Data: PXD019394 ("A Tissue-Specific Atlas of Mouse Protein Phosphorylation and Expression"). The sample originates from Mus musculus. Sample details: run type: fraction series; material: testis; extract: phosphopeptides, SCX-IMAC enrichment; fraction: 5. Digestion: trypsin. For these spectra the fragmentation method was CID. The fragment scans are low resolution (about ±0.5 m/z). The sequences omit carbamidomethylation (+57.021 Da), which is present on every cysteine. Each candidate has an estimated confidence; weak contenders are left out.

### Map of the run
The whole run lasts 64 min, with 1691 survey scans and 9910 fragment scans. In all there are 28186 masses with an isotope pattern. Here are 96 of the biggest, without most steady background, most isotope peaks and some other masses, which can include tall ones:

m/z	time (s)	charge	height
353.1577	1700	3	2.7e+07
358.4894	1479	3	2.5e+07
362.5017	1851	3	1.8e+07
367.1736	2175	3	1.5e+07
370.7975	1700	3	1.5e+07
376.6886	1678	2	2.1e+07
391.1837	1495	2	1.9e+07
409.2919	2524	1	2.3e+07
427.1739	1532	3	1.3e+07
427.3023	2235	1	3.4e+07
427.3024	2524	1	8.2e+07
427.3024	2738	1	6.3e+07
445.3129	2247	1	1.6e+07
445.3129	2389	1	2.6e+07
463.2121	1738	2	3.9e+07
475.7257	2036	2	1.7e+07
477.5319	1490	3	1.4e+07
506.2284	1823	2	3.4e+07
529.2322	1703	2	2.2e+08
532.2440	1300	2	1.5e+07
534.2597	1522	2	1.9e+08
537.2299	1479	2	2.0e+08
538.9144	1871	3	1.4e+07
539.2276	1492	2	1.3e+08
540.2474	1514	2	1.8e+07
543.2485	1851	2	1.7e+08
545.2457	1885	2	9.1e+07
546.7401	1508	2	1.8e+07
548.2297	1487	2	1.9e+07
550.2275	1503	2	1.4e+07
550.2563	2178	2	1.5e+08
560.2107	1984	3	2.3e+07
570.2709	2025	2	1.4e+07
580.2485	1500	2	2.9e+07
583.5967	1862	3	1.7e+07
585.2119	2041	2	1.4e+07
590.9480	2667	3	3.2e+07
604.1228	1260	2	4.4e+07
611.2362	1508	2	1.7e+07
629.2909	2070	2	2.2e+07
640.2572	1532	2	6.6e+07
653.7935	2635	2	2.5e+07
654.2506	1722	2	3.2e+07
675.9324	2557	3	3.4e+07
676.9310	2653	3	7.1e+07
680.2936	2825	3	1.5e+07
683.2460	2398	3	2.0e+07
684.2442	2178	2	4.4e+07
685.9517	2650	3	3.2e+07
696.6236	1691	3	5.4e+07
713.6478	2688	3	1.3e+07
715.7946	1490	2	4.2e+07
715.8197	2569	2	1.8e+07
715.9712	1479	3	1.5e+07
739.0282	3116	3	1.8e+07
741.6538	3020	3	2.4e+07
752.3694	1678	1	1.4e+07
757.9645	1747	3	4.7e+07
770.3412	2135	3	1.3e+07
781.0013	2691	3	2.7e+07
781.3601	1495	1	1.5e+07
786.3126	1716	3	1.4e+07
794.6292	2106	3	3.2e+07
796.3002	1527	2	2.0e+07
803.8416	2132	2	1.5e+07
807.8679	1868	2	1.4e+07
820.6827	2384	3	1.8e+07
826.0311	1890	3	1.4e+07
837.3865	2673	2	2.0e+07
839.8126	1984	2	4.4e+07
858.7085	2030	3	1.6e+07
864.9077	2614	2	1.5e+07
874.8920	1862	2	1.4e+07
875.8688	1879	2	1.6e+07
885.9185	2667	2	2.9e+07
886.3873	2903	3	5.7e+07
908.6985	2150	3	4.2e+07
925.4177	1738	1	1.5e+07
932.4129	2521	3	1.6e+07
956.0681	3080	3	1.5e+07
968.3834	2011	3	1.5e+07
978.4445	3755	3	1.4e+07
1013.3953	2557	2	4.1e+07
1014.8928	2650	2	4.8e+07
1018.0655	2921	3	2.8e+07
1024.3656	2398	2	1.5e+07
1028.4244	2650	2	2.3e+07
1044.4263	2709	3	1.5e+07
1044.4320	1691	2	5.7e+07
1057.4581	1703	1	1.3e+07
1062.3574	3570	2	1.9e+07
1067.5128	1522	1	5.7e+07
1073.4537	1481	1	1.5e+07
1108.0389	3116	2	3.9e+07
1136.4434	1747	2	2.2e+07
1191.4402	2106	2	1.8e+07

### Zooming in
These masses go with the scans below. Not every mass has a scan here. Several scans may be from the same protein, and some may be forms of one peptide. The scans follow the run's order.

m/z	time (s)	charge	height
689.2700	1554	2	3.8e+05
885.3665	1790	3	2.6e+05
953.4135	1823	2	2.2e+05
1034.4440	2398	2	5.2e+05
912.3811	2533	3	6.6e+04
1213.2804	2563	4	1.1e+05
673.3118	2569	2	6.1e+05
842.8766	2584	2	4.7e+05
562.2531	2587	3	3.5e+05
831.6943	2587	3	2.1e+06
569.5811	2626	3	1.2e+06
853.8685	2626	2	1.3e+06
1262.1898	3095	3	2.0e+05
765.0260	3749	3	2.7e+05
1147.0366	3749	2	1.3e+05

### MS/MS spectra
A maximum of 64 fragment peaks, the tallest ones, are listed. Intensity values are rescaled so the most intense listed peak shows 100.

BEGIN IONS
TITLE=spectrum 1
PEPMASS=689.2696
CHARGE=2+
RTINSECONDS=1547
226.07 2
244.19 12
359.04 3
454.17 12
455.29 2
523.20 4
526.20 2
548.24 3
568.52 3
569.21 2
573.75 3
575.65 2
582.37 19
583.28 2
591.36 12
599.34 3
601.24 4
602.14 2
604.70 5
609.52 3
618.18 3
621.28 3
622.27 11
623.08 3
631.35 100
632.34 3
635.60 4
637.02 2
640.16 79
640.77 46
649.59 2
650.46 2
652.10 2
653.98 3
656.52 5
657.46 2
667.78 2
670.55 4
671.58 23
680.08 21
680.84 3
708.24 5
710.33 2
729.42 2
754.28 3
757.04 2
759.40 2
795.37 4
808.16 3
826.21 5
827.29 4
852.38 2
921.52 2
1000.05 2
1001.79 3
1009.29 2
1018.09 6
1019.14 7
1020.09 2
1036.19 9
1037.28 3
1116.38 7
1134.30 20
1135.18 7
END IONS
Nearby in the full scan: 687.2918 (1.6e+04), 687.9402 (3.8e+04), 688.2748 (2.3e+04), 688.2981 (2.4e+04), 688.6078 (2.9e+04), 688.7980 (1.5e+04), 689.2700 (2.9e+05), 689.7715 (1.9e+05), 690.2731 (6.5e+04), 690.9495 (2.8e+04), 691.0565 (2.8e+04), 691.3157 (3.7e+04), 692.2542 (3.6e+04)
Candidates, best first: {"DKDS[Phospho]GSSS[Phospho]PLPK": "very high"}
Assigned peaks: {"y4": 454.17, "y5": 621.28, "y6": 708.24, "y7": 795.37, "y8": 852.38, "y11^2": 631.35, "b3": 359.04, "b7": 757.04, "y5-H3PO4": 523.20, "y8-H3PO4": 754.28, "y9-H3PO4": 921.52, "b6-H2O": 652.10, "b8-H3PO4": 826.21, "y2 or b2": 244.19, "b10-H3PO4 or y10-H3PO4": 1036.19, "y10 or b10": 1134.30, "precursor-H3PO4^2": 640.16, "precursor-H2O^2": 680.08, "y4 isotope": 455.29}

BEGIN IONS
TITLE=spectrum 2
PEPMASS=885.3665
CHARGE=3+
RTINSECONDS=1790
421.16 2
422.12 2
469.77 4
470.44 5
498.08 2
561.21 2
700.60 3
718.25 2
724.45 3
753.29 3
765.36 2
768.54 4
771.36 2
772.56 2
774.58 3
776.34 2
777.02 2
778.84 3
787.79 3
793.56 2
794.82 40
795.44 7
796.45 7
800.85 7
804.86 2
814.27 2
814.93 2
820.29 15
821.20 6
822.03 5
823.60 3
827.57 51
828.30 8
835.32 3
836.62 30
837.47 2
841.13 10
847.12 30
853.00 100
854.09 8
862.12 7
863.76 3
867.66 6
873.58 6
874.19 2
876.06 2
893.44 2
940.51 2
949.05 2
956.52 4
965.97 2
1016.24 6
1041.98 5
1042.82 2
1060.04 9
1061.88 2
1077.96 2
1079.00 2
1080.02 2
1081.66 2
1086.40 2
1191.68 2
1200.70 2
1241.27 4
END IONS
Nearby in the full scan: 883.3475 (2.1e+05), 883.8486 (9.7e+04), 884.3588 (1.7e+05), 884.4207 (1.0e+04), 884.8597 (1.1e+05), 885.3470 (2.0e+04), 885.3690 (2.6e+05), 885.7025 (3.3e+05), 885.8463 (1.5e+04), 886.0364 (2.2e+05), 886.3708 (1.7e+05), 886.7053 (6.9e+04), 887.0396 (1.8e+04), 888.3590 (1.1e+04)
Candidates, best first: {"SS[Phospho]PGGASTGS[Phospho]PGPGSQEDVGGRAPPER": "low", "S[Phospho]SPGGASTGS[Phospho]PGPGSQEDVGGRAPPER": "very low"}
Assigned peaks for the first candidate: {"y15^2": 776.34, "y16^2": 804.86, "y20^2": 1016.24, "precursor-H3PO4^3": 853.00}

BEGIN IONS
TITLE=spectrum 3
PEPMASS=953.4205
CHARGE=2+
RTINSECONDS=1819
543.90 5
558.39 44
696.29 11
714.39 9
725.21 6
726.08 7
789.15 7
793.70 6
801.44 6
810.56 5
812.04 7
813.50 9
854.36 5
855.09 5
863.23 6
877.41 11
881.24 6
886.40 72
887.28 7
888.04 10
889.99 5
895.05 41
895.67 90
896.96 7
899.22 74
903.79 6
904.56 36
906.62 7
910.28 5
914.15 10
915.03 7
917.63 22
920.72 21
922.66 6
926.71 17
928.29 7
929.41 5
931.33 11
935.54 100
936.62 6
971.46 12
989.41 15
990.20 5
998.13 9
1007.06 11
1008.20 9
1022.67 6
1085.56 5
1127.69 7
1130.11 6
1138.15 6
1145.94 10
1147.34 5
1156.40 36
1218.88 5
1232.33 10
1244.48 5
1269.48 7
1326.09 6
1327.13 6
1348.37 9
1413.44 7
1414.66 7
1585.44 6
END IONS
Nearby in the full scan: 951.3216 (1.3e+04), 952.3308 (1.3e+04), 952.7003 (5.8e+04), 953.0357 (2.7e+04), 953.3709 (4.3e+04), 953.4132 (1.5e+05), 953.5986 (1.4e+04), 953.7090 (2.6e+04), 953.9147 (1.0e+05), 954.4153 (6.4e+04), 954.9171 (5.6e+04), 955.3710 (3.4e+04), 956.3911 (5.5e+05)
Candidates, best first: {"SSGSSSSGLGTVSSS[Phospho]PASQR": "moderate", "SSGSSSSGLGTVSS[Phospho]SPASQR": "very low"}
Assigned peaks for the first candidate: {"y5": 558.39, "y6": 725.21, "y7": 812.04, "y8": 899.22, "y9": 998.13, "y11": 1156.40, "y12": 1269.48, "y14": 1413.44, "b15": 1348.37, "y7-H3PO4": 714.39, "y8-H3PO4": 801.44, "y8-H2O": 881.24, "b12-H2O": 989.41, "b18-H2O": 1585.44, "precursor-H3PO4^2": 904.56}

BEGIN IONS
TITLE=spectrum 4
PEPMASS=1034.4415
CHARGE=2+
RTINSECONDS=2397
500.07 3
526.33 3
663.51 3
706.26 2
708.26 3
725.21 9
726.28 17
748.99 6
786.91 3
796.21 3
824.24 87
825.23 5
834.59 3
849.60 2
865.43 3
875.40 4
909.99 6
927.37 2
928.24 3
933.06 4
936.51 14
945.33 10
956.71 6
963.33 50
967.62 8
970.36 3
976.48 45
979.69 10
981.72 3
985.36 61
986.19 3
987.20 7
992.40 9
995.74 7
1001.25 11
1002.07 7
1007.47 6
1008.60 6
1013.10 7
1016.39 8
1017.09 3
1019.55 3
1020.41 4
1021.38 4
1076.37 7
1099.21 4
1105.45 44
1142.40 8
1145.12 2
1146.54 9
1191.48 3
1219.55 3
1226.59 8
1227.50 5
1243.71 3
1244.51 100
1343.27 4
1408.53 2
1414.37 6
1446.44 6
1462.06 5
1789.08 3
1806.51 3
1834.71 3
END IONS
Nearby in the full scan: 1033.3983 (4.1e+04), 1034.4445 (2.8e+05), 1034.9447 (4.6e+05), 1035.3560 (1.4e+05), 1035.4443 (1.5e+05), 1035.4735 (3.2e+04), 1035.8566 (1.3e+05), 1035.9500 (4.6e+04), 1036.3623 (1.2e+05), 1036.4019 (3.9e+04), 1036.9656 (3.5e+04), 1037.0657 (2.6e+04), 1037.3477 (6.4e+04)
Candidates, best first: {"RS[Phospho]SDQAVPAIPTS[Phospho]NSYSK": "very low", "RS[Phospho]SDQAVPAIPTSNS[Phospho]YSK": "very low", "RSS[Phospho]DQAVPAIPTS[Phospho]NSYSK": "very low", "RSS[Phospho]DQAVPAIPTSNS[Phospho]YSK": "very low"}
Assigned peaks for the first candidate: {"y8": 963.33, "y9": 1076.37, "y11": 1244.51, "b6": 725.21, "b7": 824.24, "b9": 992.40, "b10": 1105.45, "b16": 1834.71, "y8-H3PO4": 865.43, "y8-H2O": 945.33, "y11-H3PO4": 1146.54, "y11-H2O": 1226.59, "b6-NH3": 708.26, "b7-H3PO4": 726.28, "b10-H3PO4": 1007.47, "a7": 796.21, "precursor-H3PO4^2": 985.36, "b7 isotope": 825.23}

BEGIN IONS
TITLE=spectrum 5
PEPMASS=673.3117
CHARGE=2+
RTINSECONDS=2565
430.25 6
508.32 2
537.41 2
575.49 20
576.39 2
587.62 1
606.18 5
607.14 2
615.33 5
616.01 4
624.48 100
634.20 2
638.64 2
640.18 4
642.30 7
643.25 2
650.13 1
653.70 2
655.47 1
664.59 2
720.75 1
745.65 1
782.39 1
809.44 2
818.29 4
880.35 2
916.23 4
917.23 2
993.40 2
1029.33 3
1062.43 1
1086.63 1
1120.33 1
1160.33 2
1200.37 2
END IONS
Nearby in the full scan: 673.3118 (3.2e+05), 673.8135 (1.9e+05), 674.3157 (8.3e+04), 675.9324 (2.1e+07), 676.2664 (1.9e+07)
Candidates, best first: {"KGS[Phospho]LAS[Phospho]PDLGLK": "very high"}
Assigned peaks: {"y4": 430.25, "y6": 642.30, "b8": 916.23, "b9": 1029.33, "y8-H3PO4": 782.39, "y10-H3PO4": 1062.43, "b6-H3PO4": 606.18, "b8-H3PO4": 818.29, "precursor-H3PO4^2": 624.48, "b6-H3PO4 isotope": 607.14, "y6 isotope": 643.25, "b8 isotope": 917.23}

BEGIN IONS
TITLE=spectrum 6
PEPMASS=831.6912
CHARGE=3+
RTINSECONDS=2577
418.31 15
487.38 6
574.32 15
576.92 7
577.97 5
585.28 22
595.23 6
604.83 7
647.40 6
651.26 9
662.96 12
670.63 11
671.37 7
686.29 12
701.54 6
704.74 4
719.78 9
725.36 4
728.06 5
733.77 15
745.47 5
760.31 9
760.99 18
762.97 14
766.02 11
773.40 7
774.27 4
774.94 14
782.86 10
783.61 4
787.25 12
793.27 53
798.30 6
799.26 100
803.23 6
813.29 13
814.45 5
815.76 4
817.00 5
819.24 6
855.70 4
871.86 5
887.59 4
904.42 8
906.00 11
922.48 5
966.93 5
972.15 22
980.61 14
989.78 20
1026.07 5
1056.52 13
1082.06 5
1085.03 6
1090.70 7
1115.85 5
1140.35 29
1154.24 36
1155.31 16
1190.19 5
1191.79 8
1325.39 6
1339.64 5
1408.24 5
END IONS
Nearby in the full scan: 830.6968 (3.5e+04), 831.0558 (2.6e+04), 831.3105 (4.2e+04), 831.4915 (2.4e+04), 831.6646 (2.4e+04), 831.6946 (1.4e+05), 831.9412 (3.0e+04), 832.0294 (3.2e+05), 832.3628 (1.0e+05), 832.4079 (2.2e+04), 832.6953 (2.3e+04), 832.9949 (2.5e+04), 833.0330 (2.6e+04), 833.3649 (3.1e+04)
Candidates, best first: {"ITVEKDPDSALGIS[Phospho]DGETS[Phospho]PSSK": "moderate", "ITVEKDPDSALGIS[Phospho]DGET[Phospho]SPSSK": "very low"}
Assigned peaks for the first candidate: {"y4": 418.31, "y10": 1154.24, "y12^2": 662.96, "y13^2": 719.78, "y19^2": 1026.07, "y21^2": 1140.35, "b10": 1056.52, "y5-H3PO4": 487.38, "b14-H3PO4^2": 704.74, "b18-H3PO4^2": 906.00, "b19-H3PO4^2": 989.78, "y5 or b11^2": 585.28, "b13^2 or y13-H3PO4^2": 670.63, "y6 or b6": 686.29, "y17^2 or b17^2": 904.42, "precursor-H3PO4^3": 799.26, "y10 isotope": 1155.31}

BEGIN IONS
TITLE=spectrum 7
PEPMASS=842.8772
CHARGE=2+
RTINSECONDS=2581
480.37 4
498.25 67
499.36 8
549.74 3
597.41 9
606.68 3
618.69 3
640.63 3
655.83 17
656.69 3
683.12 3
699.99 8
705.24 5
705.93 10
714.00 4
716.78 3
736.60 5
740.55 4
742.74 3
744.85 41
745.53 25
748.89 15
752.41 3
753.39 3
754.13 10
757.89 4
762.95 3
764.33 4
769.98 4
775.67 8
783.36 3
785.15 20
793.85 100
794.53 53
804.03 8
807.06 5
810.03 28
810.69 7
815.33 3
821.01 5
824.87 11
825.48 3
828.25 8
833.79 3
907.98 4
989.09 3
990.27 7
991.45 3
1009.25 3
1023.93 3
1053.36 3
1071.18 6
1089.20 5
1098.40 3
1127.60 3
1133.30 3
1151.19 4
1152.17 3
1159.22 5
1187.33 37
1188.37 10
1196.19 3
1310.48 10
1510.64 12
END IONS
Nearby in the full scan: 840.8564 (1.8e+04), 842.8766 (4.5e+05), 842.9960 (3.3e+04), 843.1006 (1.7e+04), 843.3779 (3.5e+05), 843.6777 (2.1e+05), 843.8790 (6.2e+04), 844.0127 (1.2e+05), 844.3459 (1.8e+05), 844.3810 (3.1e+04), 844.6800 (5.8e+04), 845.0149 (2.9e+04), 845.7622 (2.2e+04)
Candidates, best first: {"TSSVGGHS[Phospho]S[Phospho]QVPLLR": "very high"}
Assigned peaks: {"y4": 498.25, "y5": 597.41, "y11": 1310.48, "y11^2": 655.83, "y12^2": 705.24, "y13^2": 748.89, "b11": 1187.33, "b14": 1510.64, "y9-H3PO4": 1098.40, "y9-H3PO4^2": 549.74, "b10-H3PO4": 990.27, "b10-NH3": 1071.18, "precursor-H3PO4^2": 793.85, "precursor-H2O^2": 833.79, "y4 isotope": 499.36, "b10-H3PO4 isotope": 991.45, "b11 isotope": 1188.37}

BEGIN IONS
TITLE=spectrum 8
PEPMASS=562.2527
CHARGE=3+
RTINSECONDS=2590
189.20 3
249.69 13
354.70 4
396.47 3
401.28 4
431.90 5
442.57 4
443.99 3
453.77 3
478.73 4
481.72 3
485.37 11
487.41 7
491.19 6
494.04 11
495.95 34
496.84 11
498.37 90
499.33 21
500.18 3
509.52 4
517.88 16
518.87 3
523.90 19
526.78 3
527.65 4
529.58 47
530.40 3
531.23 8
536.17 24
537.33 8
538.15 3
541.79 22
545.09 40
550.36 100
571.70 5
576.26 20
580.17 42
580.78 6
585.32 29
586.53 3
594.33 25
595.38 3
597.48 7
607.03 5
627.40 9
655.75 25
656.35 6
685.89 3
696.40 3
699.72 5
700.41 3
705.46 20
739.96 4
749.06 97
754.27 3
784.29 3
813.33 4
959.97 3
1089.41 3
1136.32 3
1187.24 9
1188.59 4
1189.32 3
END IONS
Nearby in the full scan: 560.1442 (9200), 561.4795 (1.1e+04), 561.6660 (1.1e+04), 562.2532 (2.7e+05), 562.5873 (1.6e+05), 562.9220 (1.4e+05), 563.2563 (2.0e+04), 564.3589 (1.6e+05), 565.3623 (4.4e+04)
Same neutral mass as scan 7, at another charge and at about the same time. The peaks in common include scan 7's b11, y4, y5, y11^2, y12^2 and y13^2.
Candidates, best first: {"TSSVGGHS[Phospho]S[Phospho]QVPLLR": "very high"}
Assigned peaks: {"y3": 401.28, "y4": 498.37, "y4^2": 249.69, "y5": 597.48, "y10^2": 627.40, "y11^2": 655.75, "y12^2": 705.46, "y13^2": 749.06, "b2": 189.20, "b11": 1187.24, "b11^2": 594.33, "y11-H3PO4^2": 607.03, "b10-H3PO4^2": 495.95, "b11-H3PO4": 1089.41, "b11-H2O^2": 585.32, "b10-NH3^2 or b10-H2O^2": 536.17, "b10^2 or b11-H3PO4^2": 545.09, "precursor-H3PO4^3": 529.58, "y4 isotope": 499.33}

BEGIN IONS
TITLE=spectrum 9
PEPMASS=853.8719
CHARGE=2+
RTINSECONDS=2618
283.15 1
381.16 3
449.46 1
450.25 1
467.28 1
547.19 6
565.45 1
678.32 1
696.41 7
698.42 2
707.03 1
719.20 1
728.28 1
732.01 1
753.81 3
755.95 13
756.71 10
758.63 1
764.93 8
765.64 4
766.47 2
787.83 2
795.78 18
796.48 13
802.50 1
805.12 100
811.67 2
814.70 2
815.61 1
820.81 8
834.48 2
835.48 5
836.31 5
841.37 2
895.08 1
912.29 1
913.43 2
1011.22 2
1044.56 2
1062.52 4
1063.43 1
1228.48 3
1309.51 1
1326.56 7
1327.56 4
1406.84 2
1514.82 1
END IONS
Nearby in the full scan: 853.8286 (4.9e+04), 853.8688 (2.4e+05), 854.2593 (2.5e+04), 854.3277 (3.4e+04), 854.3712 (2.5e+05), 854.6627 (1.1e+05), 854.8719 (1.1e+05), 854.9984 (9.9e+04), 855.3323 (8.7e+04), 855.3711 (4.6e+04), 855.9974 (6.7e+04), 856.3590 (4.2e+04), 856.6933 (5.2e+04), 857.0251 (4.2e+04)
Candidates, best first: {"GRS[Phospho]PS[Phospho]PLGVGSETFR": "high"}
Assigned peaks: {"y6": 696.41, "y7": 795.78, "y10": 1062.52, "y12": 1326.56, "b3": 381.16, "y8-NH3": 835.48, "y12-H3PO4": 1228.48, "b3-H3PO4": 283.15, "b5-H3PO4": 547.19, "b9-H3PO4": 913.43, "precursor-H3PO4^2": 805.12, "y10 isotope": 1063.43, "y12 isotope": 1327.56}

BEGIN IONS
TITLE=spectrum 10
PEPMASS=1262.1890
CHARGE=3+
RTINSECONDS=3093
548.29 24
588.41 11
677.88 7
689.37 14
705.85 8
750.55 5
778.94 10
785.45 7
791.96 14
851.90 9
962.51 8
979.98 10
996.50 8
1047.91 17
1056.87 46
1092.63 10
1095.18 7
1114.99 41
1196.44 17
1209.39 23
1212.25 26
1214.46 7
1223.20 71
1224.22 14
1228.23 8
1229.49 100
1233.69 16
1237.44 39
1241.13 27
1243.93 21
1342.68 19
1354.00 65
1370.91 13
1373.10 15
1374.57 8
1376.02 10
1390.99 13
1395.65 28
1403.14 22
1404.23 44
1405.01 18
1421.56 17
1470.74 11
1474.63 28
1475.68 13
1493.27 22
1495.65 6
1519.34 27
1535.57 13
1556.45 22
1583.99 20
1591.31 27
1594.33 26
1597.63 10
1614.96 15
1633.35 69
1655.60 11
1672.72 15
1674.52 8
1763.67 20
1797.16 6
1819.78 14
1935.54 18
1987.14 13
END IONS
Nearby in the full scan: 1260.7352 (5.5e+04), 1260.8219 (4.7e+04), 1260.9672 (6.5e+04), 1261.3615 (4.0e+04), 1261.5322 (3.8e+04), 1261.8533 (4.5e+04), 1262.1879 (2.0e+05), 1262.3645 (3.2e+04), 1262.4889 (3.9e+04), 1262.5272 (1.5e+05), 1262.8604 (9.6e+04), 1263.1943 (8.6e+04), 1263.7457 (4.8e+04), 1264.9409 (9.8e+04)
Candidates, best first: none found

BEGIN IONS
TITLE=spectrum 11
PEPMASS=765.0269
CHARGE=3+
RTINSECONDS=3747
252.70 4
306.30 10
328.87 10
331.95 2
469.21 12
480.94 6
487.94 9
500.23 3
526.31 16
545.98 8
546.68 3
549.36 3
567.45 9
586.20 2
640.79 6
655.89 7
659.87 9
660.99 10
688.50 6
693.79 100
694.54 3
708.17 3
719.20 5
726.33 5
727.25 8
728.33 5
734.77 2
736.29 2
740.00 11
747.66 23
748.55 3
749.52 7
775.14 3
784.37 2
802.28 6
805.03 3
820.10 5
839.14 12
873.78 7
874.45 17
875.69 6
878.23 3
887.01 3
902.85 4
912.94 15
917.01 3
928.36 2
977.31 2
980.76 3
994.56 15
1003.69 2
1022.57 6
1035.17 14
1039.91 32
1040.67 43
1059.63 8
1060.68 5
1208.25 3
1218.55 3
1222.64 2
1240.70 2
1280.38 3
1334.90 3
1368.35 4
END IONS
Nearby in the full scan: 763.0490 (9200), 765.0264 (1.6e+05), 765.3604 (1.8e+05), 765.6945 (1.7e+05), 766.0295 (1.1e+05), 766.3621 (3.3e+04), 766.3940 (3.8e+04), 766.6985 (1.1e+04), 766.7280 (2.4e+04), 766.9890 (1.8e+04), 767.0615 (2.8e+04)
Candidates, best first: {"DVPYAAMGGLTGFSSLAEGYMR": "very high"}
Assigned peaks: {"y2": 306.30, "y3": 469.21, "y4": 526.31, "y6": 726.33, "y12^2": 659.87, "y16^2": 839.14, "y17^2": 874.45, "y20^2": 1039.91, "b12^2": 567.45, "b13^2": 640.79, "b16^2": 784.37, "b17^2": 820.10, "b19^2": 912.94, "b20^2": 994.56}

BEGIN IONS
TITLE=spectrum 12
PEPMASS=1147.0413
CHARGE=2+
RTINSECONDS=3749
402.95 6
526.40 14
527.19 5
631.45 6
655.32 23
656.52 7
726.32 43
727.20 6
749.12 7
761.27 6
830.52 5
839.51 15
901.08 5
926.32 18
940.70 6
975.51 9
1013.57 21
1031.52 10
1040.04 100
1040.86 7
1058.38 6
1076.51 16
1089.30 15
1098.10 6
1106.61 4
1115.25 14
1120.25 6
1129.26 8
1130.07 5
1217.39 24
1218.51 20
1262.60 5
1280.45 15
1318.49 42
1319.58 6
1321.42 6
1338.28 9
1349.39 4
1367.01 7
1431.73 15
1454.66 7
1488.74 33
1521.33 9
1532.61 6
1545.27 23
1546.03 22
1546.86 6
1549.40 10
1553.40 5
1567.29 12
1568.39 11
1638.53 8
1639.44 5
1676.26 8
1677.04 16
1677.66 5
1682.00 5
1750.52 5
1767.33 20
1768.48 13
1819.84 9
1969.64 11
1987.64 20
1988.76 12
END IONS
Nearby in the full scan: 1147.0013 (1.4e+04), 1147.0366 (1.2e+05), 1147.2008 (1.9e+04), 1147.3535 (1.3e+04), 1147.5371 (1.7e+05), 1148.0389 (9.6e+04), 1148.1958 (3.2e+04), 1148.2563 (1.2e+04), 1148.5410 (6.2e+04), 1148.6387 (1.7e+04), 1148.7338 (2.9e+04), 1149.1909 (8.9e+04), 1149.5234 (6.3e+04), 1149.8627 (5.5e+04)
The same neutral mass as scan 11, in a different charge state and at about the same time. Recurring here: that scan's y4, y6 and y20^2.
Candidates, best first: {"DVPYAAMGGLTGFSSLAEGYMR": "very high"}
Assigned peaks: {"y4": 526.40, "y5": 655.32, "y6": 726.32, "y7": 839.51, "y8": 926.32, "y9": 1013.57, "y11": 1217.39, "y12": 1318.49, "y13": 1431.73, "y14": 1488.74, "y16": 1677.04, "y20^2": 1040.04, "b10": 975.51, "b11": 1076.51, "b13": 1280.45, "b15": 1454.66, "b17": 1638.53, "y18-H2O^2": 901.08, "b11-H2O": 1058.38, "b13-H2O": 1262.60, "y6 isotope": 727.20, "y11 isotope": 1218.51, "y12 isotope": 1319.58, "b17 isotope": 1639.44}

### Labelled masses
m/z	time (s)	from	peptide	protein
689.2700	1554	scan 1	DKDS[Phospho]GSSS[Phospho]PLPK	Glcci1
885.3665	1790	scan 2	SS[Phospho]PGGASTGS[Phospho]PGPGSQEDVGGRAPPER (uncertain)	Mtcl1, if the peptide is right
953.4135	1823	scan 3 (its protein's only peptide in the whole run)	SSGSSSSGLGTVSSS[Phospho]PASQR (site uncertain)	Phf8 (rests on one peptide)
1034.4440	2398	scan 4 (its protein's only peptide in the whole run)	RS[Phospho]SDQAVPAIPTS[Phospho]NSYSK (only a guess)	Mark2, if the peptide is right (rests on one peptide)
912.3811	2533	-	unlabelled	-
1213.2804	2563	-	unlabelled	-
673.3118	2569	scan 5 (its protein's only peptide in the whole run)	KGS[Phospho]LAS[Phospho]PDLGLK	Tdrd6 (rests on one peptide)
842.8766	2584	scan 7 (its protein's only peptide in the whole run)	TSSVGGHS[Phospho]S[Phospho]QVPLLR	Lsr (rests on one peptide)
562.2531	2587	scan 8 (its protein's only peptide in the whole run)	TSSVGGHS[Phospho]S[Phospho]QVPLLR	Lsr (rests on one peptide)
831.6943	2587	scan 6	ITVEKDPDSALGIS[Phospho]DGETS[Phospho]PSSK (uncertain)	Cobll1, if the peptide is right
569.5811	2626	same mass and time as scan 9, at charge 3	GRS[Phospho]PS[Phospho]PLGVGSETFR	Mtcl1
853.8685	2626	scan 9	GRS[Phospho]PS[Phospho]PLGVGSETFR	Mtcl1
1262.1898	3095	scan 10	unlabelled	-
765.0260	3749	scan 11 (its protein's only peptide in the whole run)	DVPYAAMGGLTGFSSLAEGYMR	Fam221a (rests on one peptide)
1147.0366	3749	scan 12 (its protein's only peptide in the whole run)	DVPYAAMGGLTGFSSLAEGYMR	Fam221a (rests on one peptide)